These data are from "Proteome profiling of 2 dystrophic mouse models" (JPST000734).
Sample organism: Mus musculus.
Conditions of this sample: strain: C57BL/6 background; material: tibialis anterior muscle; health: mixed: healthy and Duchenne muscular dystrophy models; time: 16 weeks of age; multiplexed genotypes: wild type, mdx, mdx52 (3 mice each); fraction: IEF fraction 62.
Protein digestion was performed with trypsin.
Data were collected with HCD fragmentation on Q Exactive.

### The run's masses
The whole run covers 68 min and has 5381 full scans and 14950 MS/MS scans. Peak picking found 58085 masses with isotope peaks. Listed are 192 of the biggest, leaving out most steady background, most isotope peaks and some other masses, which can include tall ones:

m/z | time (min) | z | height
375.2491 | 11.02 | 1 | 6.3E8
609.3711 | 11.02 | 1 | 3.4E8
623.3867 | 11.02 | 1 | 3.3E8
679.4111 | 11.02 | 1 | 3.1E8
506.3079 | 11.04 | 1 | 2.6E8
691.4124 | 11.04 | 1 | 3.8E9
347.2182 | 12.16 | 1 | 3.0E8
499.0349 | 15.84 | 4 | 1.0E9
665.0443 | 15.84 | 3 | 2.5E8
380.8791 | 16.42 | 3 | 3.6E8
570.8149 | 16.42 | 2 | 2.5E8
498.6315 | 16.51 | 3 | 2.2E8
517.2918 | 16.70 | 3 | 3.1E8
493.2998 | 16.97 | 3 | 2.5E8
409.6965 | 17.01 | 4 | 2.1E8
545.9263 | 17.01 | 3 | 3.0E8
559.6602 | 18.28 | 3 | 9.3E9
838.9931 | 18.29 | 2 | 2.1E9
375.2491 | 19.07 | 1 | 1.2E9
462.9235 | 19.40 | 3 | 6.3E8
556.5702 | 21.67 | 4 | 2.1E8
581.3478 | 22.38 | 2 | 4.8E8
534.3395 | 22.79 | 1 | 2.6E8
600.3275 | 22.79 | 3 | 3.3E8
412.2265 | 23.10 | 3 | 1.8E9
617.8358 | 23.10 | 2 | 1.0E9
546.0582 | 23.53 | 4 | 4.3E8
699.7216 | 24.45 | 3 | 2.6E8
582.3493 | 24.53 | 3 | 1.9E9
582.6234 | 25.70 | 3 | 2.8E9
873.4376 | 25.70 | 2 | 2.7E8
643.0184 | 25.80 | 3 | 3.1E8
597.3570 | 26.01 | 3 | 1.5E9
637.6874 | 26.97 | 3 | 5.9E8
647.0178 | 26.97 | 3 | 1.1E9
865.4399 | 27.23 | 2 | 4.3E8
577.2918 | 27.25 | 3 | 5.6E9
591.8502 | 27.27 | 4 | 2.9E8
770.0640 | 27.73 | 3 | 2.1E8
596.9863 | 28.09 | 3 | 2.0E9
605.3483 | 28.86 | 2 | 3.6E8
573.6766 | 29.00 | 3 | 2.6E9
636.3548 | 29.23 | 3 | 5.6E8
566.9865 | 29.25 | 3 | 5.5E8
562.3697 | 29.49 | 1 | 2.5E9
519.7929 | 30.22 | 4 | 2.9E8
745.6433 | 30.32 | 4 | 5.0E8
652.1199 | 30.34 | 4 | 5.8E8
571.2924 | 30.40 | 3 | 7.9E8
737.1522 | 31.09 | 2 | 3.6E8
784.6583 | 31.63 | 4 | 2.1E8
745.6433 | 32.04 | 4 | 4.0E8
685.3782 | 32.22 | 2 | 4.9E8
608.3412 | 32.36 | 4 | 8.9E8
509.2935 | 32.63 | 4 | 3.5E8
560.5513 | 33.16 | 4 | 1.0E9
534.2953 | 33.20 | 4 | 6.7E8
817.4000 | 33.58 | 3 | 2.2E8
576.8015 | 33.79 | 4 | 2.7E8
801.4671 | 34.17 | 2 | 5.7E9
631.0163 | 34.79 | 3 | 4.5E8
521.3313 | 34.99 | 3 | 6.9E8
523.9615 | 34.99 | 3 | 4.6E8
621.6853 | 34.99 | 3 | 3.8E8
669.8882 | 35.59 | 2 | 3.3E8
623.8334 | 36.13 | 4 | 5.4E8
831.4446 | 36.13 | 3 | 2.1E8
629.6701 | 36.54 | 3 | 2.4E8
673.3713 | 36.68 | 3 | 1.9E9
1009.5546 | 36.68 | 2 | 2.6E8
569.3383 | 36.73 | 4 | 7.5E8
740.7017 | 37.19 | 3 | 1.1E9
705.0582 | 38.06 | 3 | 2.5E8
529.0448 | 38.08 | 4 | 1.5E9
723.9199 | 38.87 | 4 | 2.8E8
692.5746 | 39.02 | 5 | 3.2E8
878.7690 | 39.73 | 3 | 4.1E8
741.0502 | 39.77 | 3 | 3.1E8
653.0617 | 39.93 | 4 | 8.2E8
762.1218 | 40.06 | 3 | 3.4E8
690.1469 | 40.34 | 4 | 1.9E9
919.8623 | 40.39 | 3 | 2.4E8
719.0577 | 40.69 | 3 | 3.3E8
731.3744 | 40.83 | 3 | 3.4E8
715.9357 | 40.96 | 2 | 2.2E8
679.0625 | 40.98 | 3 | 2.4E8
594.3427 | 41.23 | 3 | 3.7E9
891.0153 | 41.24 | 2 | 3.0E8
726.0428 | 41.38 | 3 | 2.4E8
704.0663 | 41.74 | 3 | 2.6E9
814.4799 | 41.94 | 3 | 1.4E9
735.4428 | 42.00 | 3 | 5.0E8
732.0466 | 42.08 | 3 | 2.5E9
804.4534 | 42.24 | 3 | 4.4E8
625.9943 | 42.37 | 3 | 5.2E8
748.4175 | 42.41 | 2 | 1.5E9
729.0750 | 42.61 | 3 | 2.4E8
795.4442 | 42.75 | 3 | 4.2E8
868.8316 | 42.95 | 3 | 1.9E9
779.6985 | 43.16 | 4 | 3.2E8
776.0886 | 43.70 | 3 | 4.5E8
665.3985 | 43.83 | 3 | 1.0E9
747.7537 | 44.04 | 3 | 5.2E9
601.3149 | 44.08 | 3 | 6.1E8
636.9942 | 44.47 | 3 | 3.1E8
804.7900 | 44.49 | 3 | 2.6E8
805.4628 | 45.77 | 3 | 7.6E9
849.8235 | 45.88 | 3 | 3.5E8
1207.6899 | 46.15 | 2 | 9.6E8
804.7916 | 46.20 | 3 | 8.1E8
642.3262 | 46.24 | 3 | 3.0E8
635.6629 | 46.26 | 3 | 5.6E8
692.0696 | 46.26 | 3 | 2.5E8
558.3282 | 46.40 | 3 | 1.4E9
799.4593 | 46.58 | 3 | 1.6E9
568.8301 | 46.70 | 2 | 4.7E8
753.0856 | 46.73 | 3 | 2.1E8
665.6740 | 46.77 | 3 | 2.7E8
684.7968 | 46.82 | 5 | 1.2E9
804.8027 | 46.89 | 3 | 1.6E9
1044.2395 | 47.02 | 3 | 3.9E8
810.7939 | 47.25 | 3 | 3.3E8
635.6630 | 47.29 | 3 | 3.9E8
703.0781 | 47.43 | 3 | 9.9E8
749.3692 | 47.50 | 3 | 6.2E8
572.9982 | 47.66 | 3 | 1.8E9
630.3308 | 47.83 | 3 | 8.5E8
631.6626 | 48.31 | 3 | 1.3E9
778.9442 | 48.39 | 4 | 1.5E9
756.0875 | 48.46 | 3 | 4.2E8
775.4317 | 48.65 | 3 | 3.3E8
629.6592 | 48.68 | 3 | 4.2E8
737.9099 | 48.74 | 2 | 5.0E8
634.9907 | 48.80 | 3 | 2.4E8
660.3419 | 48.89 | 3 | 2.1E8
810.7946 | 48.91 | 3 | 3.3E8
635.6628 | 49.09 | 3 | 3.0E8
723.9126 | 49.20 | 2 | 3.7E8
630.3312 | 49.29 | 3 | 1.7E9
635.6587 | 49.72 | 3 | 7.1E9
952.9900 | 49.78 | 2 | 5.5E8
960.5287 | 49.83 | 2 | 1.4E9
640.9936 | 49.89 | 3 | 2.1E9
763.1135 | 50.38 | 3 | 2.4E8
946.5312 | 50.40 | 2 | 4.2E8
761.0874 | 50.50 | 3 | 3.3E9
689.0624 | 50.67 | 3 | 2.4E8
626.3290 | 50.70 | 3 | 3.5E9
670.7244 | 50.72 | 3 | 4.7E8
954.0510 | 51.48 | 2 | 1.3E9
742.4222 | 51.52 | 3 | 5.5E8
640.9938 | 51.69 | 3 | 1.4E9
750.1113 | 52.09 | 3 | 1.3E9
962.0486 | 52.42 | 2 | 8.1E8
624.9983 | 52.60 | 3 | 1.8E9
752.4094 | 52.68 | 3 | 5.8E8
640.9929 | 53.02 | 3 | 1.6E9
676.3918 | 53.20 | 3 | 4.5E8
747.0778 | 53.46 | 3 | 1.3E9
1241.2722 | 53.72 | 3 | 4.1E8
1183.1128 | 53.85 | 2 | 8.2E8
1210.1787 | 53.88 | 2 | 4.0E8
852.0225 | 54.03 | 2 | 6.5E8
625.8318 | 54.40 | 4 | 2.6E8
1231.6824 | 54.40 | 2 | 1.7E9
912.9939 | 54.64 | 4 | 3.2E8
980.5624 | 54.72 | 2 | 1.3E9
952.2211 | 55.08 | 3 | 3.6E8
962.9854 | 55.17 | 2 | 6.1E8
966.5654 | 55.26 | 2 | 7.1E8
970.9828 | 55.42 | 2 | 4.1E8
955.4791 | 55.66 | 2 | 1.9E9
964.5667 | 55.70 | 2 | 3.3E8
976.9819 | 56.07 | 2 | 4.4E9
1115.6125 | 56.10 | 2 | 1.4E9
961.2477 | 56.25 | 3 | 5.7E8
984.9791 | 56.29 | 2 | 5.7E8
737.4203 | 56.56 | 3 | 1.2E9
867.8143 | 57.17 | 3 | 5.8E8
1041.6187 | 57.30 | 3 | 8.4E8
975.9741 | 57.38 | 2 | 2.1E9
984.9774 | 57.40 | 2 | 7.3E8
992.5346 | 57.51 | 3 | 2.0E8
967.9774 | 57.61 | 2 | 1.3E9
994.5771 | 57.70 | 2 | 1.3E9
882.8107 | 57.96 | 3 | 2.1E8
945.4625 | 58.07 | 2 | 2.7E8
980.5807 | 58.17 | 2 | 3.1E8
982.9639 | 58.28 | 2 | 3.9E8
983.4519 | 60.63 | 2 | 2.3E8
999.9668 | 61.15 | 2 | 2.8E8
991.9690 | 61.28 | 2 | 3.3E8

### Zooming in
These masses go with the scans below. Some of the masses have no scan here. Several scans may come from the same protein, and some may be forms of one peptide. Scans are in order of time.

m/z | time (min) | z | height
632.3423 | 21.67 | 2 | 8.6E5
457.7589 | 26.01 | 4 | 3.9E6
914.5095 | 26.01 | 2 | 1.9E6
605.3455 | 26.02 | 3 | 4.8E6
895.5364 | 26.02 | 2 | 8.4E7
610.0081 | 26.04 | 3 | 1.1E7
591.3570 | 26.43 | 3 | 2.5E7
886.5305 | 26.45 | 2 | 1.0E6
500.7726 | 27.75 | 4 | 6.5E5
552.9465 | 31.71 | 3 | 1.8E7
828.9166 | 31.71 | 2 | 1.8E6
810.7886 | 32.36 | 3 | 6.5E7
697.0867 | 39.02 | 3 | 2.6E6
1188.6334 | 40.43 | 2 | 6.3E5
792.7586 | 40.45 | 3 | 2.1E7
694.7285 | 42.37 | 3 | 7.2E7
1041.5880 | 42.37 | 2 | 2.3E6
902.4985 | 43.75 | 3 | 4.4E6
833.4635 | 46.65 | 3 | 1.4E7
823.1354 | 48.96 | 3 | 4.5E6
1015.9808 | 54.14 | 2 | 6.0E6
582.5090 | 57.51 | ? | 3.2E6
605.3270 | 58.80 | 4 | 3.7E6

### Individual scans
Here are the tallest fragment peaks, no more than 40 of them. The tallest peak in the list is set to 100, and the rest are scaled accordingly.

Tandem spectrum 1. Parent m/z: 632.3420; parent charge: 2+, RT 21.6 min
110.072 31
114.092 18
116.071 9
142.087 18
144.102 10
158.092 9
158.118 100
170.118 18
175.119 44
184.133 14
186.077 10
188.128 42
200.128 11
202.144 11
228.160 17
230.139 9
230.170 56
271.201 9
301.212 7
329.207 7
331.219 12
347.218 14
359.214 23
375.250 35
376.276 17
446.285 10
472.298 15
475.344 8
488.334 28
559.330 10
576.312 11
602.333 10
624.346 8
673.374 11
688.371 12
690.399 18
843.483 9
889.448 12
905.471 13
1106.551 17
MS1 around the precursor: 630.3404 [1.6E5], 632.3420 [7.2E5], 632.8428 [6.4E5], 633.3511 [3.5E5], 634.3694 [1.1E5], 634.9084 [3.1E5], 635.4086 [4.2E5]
Peak identities: y1 (175.119), y5 (576.312), y8 (905.471), b1 (359.214), b2 (472.298), b3 (559.330), b4 (688.371), b6 (889.448), y1-NH3 (158.092), a1 (331.219), intact tag (230.170)
Peptide matches:
  (+229.16)-ELSESNTVR, probability 99%
From: Titin (Ttn, A2ASS6)

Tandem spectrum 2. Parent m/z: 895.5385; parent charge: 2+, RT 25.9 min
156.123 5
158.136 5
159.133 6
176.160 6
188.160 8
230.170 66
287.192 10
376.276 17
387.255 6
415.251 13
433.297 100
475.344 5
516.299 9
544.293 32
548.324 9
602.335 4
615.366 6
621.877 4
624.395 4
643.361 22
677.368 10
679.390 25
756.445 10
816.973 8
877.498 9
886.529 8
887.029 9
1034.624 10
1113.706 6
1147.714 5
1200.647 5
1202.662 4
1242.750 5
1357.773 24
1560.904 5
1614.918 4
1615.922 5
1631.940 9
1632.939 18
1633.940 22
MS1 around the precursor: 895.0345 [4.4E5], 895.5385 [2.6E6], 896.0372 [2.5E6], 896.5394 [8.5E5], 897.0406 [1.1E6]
Peak identities: y1 (376.276), y2 (433.297), y3 (548.324), y4 (677.368), y5 (1034.624), y6 (1147.714), b1 (287.192), b2 (415.251), b3 (544.293), b4 (643.361), b5 (756.445), b6 (1113.706), b7 (1242.750), b7^2 (621.877), b8 (1357.773), b8^2 (679.390), a2 (387.255), a3 (516.299), a4 (615.366), precursor-H2O^2 (886.529), precursor-NH3^2 (887.029), K(+229.16)ED internal (602.335), intact tag (230.170)
Peptide matches:
  (+229.16)-GQEVIK(+229.16)EDGK(+229.16), probability 99%
From: Titin (Ttn, A2ASS6)

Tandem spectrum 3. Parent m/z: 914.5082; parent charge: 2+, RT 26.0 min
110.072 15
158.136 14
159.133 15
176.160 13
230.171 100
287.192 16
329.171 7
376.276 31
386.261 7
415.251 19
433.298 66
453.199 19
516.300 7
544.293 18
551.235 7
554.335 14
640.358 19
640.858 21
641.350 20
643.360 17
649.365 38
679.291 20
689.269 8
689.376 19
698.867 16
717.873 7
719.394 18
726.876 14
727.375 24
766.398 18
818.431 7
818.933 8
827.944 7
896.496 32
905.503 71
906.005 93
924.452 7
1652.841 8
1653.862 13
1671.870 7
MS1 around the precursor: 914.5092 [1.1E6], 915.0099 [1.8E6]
Against scan 2, this peptide measures about 37.94 Da heavier. Shared peaks include that scan's b1, b2, b3, b4, y1 and y2.
Peak identities: y1 (376.276), y2 (433.298), b1 (287.192), b2 (415.251), b3 (544.293), b4 (643.360), b9^2 (726.876), b9-H2O^2 (717.873), a3 (516.300), precursor-H2O^2 (905.503), intact tag (230.171), b9^2 13C (727.375), precursor-H2O^2 13C (906.005)
Peptide matches:
  (+229.16)-GQEVIK(+229.16)EDGK(+229.16) with a calcium ion in place of two protons (+37.947 Da); the site is not settled, probability 90%
From: Titin (Ttn, A2ASS6)

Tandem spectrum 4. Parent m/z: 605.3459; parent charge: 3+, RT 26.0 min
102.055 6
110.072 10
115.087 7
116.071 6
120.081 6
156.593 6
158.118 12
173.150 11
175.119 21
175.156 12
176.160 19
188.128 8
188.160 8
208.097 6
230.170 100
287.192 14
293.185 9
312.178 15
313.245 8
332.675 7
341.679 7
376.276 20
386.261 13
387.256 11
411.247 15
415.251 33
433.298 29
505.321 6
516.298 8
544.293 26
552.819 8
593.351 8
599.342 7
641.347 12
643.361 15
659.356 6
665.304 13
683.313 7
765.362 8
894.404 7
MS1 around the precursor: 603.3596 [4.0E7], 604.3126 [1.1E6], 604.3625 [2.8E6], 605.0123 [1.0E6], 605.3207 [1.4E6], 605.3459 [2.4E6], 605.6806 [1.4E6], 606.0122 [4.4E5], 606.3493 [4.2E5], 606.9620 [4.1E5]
Against scan 2, this peptide measures about 23.95 Da heavier. Recurring here: that scan's b1, b2, b3, b4, y1 and y2.
Peak identities: y1 (376.276), y2 (433.298), b1 (287.192), b2 (415.251), b3 (544.293), b4 (643.361), y4-H2O (683.313), a2 (387.256), a3 (516.298), precursor-H2O^3 (599.342), imm(E) (102.055), intact tag (230.170)
Peptide matches:
  (+229.16)-GQEVIK(+229.16)EDGK(+229.16), carrying an aluminium ion in place of three protons (+23.958 Da) at an undetermined site, probability 90%
From: Titin (Ttn, A2ASS6)

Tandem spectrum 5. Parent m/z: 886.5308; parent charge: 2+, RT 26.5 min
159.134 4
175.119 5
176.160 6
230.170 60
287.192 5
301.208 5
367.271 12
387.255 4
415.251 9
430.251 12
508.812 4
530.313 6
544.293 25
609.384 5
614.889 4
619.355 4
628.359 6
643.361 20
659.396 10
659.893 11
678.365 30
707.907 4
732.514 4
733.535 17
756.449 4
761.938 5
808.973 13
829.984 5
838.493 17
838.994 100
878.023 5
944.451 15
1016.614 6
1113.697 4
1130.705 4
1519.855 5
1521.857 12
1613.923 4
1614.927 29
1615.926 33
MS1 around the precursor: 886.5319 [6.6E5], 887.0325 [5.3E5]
Compared with scan 2, the neutral mass is about 18.02 Da lighter. The peaks in common include scan 2's b1, b2, b3, b4, b5 and b6. Moved by the same mass: that scan's y3 to 530.313, y5 to 1016.614.
Peak identities: y3 (530.313), y5 (1016.614), y5^2 (508.812), y7^2 (614.889), b1 (287.192), b2 (415.251), b3 (544.293), b4 (643.361), b5 (756.449), b6 (1113.697), a2 (387.255), precursor-NH3^2 (878.023), intact tag (230.170)
Peptide matches:
  (+229.16)-GQEVIK(+229.16)ED(-18.01)GK(+229.16), probability 85%
  something unlisted, probability 15%
From: Titin (Ttn, A2ASS6)

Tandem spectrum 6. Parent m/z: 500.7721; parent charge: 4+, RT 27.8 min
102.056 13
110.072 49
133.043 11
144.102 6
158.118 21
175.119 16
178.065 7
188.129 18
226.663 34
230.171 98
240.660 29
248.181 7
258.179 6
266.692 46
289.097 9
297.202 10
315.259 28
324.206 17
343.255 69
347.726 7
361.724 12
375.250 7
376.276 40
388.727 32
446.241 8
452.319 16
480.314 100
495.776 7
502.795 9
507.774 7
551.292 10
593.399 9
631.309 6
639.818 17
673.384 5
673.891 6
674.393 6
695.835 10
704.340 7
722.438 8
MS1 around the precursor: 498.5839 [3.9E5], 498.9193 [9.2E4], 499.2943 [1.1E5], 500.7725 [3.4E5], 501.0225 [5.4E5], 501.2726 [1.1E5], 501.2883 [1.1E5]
Peak identities: y1 (376.276), y2^2 (266.692), y3^2 (324.206), y4^2 (388.727), y5^2 (446.241), y6^2 (495.776), y8^2 (639.818), y9^2 (704.340), b1 (343.255), b2 (480.314), b2^2 (240.660), b3 (593.399), b3^2 (297.202), b4 (722.438), b4^2 (361.724), y2-NH3^2 (258.179), y7-NH3^2 (551.292), y8-NH3^2 (631.309), a1 (315.259), a2 (452.319), C(+57.02)Q internal (289.097), imm(E) (102.056), imm(H) (110.072), imm(C(cam)) (133.043), intact tag (230.171)
Peptide matches:
  (+229.16)-IHLEC(+57.02)QVDEDRK(+229.16), probability 99%
From: Titin (Ttn, A2ASS6)

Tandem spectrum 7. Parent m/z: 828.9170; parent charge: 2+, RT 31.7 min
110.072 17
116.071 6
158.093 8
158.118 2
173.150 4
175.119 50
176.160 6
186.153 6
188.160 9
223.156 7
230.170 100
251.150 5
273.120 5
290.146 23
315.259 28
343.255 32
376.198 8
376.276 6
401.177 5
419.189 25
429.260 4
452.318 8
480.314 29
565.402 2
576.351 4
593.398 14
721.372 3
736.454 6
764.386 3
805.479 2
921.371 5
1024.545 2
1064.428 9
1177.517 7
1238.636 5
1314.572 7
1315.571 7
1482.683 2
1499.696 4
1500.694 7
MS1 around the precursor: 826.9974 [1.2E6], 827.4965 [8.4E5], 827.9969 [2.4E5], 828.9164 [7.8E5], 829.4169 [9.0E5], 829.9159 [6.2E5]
Relative to scan 6, the neutral mass is about 343.24 Da lighter. Shared peaks include that scan's b1, b2 and b3.
Peak identities: y1 (175.119), y2 (290.146), y3 (419.189), y7 (921.371), y8 (1064.428), y9 (1177.517), y10 (1314.572), b1 (343.255), b2 (480.314), b3 (593.398), b4 (736.454), b6 (1024.545), b8 (1238.636), y1-NH3 (158.093), y2-NH3 (273.120), y3-H2O (401.177), a1 (315.259), a2 (452.318), a3 (565.402), HL-CO internal (223.156), HL internal (251.150), imm(H) (110.072), intact tag (230.170), y10 13C (1315.571)
Peptide matches:
  (+229.16)-IHLE(+14.02)C(+57.02)QVDEDR, probability 90%
From: Titin (Ttn, A2ASS6)

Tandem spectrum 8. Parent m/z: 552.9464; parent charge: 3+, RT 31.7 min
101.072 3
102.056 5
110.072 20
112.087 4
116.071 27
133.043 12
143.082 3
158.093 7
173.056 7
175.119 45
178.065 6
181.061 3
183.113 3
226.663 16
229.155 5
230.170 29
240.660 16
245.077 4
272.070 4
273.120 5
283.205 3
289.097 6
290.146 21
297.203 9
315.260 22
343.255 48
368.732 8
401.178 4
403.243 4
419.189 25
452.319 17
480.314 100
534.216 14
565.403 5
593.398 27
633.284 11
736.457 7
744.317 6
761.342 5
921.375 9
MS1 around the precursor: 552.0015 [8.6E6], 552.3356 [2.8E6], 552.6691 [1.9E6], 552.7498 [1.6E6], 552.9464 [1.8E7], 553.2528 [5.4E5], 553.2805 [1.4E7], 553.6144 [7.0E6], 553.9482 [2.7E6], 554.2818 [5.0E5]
The same neutral mass as scan 7, at another charge and at about the same time. The peaks in common include scan 7's b1, b2, b3, b4, y1, y2, y3 and y7.
Peak identities: y1 (175.119), y2 (290.146), y3 (419.189), y4 (534.216), y5 (633.284), y6 (761.342), y7 (921.375), b1 (343.255), b2 (480.314), b2^2 (240.660), b3 (593.398), b3^2 (297.203), b4 (736.457), b4^2 (368.732), y1-NH3 (158.093), y2-NH3 (273.120), y3-H2O (401.178), y6-NH3 (744.317), a1 (315.260), a2 (452.319), a3 (565.403), DE internal (245.077), C(+57.02)Q internal (289.097), imm(Q) (101.072), imm(E) (102.056), imm(H) (110.072), imm(R-NH3) (112.087), imm(C(cam)) (133.043), intact tag (230.170)
Peptide matches:
  (+229.16)-IHLE(+14.02)C(+57.02)QVDEDR, probability 90%
From: Titin (Ttn, A2ASS6)

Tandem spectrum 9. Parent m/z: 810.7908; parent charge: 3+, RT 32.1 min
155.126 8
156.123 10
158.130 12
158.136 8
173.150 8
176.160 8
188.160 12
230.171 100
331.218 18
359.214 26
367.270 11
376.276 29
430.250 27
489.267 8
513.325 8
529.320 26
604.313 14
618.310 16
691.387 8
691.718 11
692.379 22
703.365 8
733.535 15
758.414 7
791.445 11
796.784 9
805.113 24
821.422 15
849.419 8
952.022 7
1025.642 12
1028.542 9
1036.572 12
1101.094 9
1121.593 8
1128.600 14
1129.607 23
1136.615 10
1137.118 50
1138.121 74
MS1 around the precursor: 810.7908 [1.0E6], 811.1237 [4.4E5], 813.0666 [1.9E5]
Peak identities: y1 (376.276), y2 (733.535), y2^2 (367.270), y4 (1025.642), y4^2 (513.325), y13^2 (1036.572), y13^3 (691.387), b1 (359.214), b2 (430.250), b3 (529.320), b4 (692.379), b5 (821.422), b6^2 (489.267), b8^2 (618.310), b10^2 (703.365), b12^2 (849.419), a1 (331.218), precursor-NH3^3 (805.113), intact tag (230.171), y13^3 13C (691.718)
Peptide matches:
  (+229.16)-EAVYEREEAVYEK(+229.16)K(+229.16), probability 99%
From: Titin (Ttn, A2ASS6)

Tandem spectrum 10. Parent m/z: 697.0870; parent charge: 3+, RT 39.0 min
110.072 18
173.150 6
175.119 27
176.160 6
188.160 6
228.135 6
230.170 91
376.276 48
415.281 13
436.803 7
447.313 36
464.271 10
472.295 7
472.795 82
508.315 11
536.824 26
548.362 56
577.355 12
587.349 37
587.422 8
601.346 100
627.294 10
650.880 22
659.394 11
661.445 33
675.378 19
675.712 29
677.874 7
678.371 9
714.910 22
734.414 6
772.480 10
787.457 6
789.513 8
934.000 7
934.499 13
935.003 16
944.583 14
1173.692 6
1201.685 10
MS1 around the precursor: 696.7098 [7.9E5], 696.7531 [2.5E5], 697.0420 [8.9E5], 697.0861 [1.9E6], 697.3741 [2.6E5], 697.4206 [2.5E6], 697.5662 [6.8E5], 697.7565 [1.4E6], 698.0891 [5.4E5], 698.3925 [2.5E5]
Peak identities: y1 (376.276), y2 (447.313), y3 (548.362), y4 (661.445), b3^2 (415.281), b4 (944.583), b4^2 (472.795), b5^2 (508.315), b6^2 (536.824), b7 (1201.685), b7^2 (601.346), b8^2 (650.880), b9^2 (714.910), y5-NH3 (772.480), a7 (1173.692), VQ internal (228.135), intact tag (230.170)
Peptide matches:
  (+229.16)-K(+229.16)LEDAGEVQLTAK(+229.16), probability 99%
From: Titin (Ttn, A2ASS6)

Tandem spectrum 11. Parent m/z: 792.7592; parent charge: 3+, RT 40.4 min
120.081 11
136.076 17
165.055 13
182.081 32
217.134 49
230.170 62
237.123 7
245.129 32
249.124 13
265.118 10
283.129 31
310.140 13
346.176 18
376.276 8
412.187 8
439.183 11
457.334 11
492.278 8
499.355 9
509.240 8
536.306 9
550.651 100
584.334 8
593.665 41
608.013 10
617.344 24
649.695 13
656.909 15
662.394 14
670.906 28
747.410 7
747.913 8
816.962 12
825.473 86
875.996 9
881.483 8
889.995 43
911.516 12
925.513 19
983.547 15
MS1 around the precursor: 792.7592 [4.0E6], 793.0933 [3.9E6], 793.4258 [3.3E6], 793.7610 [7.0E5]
Peak identities: y1 (182.081), y2 (283.129), b2 (499.355), b8 (983.547), b8^2 (492.278), b9^2 (670.906), b12^2 (825.473), b13^2 (889.995), b14^2 (925.513), y2-H2O (265.118), y3-H2O (412.187), y4-H2O (509.240), b9-NH3^2 (662.394), b12-NH3^2 (816.962), b13-NH3^2 (881.483), PF-CO internal (217.134), PF internal (245.129), FT internal (249.124), PPD internal (310.140), PFT internal (346.176), PPDE internal (439.183), imm(F) (120.081), imm(Y) (136.076), intact tag (230.170)
Peptide matches:
  (+229.16)-LRPGSGGEK(+229.16)PPDEAPFTY, probability 90%
From: Titin (Ttn, A2ASS6)

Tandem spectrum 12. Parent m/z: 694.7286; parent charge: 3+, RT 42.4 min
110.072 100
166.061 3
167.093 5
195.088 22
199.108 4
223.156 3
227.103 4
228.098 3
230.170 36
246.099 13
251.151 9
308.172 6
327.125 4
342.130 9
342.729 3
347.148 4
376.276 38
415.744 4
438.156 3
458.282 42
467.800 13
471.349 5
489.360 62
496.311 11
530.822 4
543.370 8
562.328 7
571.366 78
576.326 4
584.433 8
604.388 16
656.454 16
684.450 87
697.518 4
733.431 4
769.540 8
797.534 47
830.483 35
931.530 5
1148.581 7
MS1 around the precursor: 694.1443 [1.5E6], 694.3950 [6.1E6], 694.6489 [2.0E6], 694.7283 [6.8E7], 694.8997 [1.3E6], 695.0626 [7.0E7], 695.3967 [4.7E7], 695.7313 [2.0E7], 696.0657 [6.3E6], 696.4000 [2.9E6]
Peak identities: y1 (376.276), y2 (489.360), y3 (604.388), y4 (733.431), y5 (830.483), y5^2 (415.744), y6 (931.530), y8 (1148.581), b1 (458.282), b2 (571.366), b3 (684.450), b3^2 (342.729), b4 (797.534), b5^2 (467.800), b6^2 (496.311), b7^2 (576.326), y2-H2O (471.349), a2 (543.370), a3 (656.454), a4 (769.540), HG-CO internal (167.093), HG internal (195.088), TP internal (199.108), IH-CO internal (223.156), PE internal (227.103), IH internal (251.151), IHG internal (308.172), PED internal (342.130), imm(H) (110.072), intact tag (230.170)
Peptide matches:
  (+229.16)-K(+100.02)LIIHGC(+57.02)TPEDIK(+229.16), probability 90%
From: Titin (Ttn, A2ASS6)

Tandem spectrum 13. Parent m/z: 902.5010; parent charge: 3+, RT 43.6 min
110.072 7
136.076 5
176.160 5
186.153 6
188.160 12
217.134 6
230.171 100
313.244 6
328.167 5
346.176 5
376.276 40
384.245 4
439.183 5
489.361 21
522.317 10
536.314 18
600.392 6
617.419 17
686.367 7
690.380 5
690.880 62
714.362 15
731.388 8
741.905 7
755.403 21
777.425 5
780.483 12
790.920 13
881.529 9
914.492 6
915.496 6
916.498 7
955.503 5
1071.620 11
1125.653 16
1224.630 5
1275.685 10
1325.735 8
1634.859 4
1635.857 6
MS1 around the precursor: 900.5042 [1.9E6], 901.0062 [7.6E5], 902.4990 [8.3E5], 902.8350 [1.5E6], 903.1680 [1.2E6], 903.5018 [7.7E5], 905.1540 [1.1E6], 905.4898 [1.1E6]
Peak identities: y1 (376.276), y2 (489.361), y3 (617.419), y4 (780.483), y5 (881.529), y7 (1125.653), y9 (1325.735), y12 (1634.859), b2 (384.245), b6 (714.362), b7 (1071.620), b7^2 (536.314), b10^2 (690.880), b11^2 (755.403), b12^2 (790.920), y3-NH3 (600.392), a6 (686.367), PFT-H2O internal (328.167), PFT internal (346.176), PPDE internal (439.183), imm(Y) (136.076), intact tag (230.171), y12 13C (1635.857)
Peptide matches:
  (+229.16)-PGSGGEK(+229.16)PPDEAPFTYQLK(+229.16), probability 99%
From: Titin (Ttn, A2ASS6)

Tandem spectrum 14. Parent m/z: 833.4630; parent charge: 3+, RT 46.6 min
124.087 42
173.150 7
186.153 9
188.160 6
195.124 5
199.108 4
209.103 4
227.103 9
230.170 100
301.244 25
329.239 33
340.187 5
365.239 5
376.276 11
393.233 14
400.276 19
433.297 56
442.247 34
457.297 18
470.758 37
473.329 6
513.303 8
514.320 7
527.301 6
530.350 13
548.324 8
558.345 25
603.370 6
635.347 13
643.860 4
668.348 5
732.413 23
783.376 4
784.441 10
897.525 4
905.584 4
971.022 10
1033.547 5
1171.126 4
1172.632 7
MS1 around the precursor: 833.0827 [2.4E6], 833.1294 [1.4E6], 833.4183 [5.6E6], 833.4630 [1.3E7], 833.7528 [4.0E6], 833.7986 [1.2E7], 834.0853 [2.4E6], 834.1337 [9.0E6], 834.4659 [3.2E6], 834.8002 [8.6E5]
Peak identities: y1 (376.276), y2 (433.297), y3 (548.324), y4 (905.584), y6^2 (643.860), y12^2 (971.022), b1 (329.239), b2 (400.276), b3 (457.297), b4 (558.345), b6 (784.441), b7 (897.525), b14^2 (1033.547), y6-NH3^2 (635.347), a1 (301.244), a4 (530.350), PEL internal (340.187), intact tag (230.170)
Peptide matches:
  (+229.16)-VAGTPELSVEW(+31.99)YK(+229.16)DGK(+229.16), probability 85%
  something unlisted, probability 15%
From: Titin (Ttn, A2ASS6)

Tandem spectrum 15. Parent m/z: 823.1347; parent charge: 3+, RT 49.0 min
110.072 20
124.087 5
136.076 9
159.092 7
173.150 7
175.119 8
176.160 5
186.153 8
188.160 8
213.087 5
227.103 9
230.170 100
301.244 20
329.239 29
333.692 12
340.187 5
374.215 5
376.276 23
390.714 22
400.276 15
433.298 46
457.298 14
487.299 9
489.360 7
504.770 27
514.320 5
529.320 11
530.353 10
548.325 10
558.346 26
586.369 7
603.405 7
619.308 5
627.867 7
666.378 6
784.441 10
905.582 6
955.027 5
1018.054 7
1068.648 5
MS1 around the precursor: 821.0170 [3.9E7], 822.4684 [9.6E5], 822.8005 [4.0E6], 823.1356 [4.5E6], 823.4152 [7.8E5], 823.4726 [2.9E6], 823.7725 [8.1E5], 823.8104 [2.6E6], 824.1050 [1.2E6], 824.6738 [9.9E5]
Peak identities: y1 (376.276), y2 (433.298), y3 (548.325), y4 (905.582), y5 (1068.648), y6^2 (627.867), y12^2 (955.027), b1 (329.239), b2 (400.276), b3 (457.298), b4 (558.346), b6 (784.441), a1 (301.244), a4 (530.353), PE internal (227.103), PEL internal (340.187), imm(Y) (136.076), imm(W) (159.092), intact tag (230.170)
Peptide matches:
  (+229.16)-VAGTPELSVEWYK(+229.16)DGK(+229.16) via the M+1 peak, probability 99%
From: Titin (Ttn, A2ASS6)

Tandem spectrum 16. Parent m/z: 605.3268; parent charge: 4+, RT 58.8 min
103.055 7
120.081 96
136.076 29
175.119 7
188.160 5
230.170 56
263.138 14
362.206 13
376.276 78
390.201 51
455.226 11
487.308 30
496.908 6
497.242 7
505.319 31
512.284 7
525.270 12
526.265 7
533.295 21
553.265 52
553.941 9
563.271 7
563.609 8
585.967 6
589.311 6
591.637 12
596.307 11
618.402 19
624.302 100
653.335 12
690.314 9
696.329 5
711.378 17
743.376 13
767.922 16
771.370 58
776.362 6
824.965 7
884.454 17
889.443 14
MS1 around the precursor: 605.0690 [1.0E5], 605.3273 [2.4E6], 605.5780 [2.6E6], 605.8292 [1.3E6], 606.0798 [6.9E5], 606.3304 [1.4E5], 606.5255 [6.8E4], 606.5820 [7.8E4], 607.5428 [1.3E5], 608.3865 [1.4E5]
Peak identities: y1 (376.276), y2 (505.319), y3 (618.402), y10^2 (711.378), y11^2 (767.922), b1 (390.201), b2 (553.265), b3 (624.302), b4 (771.370), b5 (884.454), y2-H2O (487.308), y9-NH3^2 (653.335), a1 (362.206), a2 (525.270), a3 (596.307), a4 (743.376), imm(F) (120.081), imm(Y) (136.076), intact tag (230.170)
Peptide matches:
  (+229.16)-C(+57.02)YAFLLVQEPAQIIEK(+229.16) + a calcium ion in place of two protons (+37.947 Da) (site open), probability 90%
From: Titin (Ttn, A2ASS6)

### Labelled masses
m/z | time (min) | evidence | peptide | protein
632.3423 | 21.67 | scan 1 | (+229.16)-ELSESNTVR | Ttn
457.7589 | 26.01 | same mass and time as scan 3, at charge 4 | (+229.16)-GQEVIK(+229.16)EDGK(+229.16) with a calcium ion in place of two protons (+37.947 Da) (unlocalised) | Ttn
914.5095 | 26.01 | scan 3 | (+229.16)-GQEVIK(+229.16)EDGK(+229.16) and a calcium ion in place of two protons (+37.947 Da), position not fixed by the fragments | Ttn
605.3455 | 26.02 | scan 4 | (+229.16)-GQEVIK(+229.16)EDGK(+229.16) plus an aluminium ion in place of three protons (+23.958 Da), site not determined | Ttn
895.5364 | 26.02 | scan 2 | (+229.16)-GQEVIK(+229.16)EDGK(+229.16) | Ttn
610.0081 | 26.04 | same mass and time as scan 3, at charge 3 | (+229.16)-GQEVIK(+229.16)EDGK(+229.16) with a calcium ion in place of two protons (+37.947 Da) (unlocalised) | Ttn
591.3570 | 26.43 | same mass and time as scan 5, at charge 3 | (+229.16)-GQEVIK(+229.16)ED(-18.01)GK(+229.16) | Ttn
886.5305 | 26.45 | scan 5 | (+229.16)-GQEVIK(+229.16)ED(-18.01)GK(+229.16) | Ttn
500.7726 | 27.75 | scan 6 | (+229.16)-IHLEC(+57.02)QVDEDRK(+229.16) | Ttn
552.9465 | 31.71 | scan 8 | (+229.16)-IHLE(+14.02)C(+57.02)QVDEDR | Ttn
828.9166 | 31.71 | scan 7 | (+229.16)-IHLE(+14.02)C(+57.02)QVDEDR | Ttn
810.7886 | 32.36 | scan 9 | (+229.16)-EAVYEREEAVYEK(+229.16)K(+229.16) | Ttn
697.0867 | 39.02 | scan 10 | (+229.16)-K(+229.16)LEDAGEVQLTAK(+229.16) | Ttn
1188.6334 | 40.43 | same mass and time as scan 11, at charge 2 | (+229.16)-LRPGSGGEK(+229.16)PPDEAPFTY | Ttn
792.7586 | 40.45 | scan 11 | (+229.16)-LRPGSGGEK(+229.16)PPDEAPFTY | Ttn
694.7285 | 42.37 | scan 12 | (+229.16)-K(+100.02)LIIHGC(+57.02)TPEDIK(+229.16) | Ttn
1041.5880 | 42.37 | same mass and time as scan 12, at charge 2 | (+229.16)-K(+100.02)LIIHGC(+57.02)TPEDIK(+229.16) | Ttn
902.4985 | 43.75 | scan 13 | (+229.16)-PGSGGEK(+229.16)PPDEAPFTYQLK(+229.16) | Ttn
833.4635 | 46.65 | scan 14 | (+229.16)-VAGTPELSVEW(+31.99)YK(+229.16)DGK(+229.16) | Ttn
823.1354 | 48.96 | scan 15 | (+229.16)-VAGTPELSVEWYK(+229.16)DGK(+229.16) via the M+1 peak | Ttn
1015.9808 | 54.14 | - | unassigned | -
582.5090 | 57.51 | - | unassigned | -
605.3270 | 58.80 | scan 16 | (+229.16)-C(+57.02)YAFLLVQEPAQIIEK(+229.16) and a calcium ion in place of two protons (+37.947 Da), position not fixed by the fragments | Ttn

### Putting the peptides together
- Scans 1, 2, 3, 4, 5, 6, 7, 8, 9, 10, 11, 12, 13, 14, 15 and 16: 11 peptides of Titin (Ttn, A2ASS6). These scans cover residues 4549-4560, 4665-4673, 4848-4857, 6019-6034, 6615-6630, 9941-9954, 12880-12900, 14047-14059 and 14129-14141 of its 35213 residues.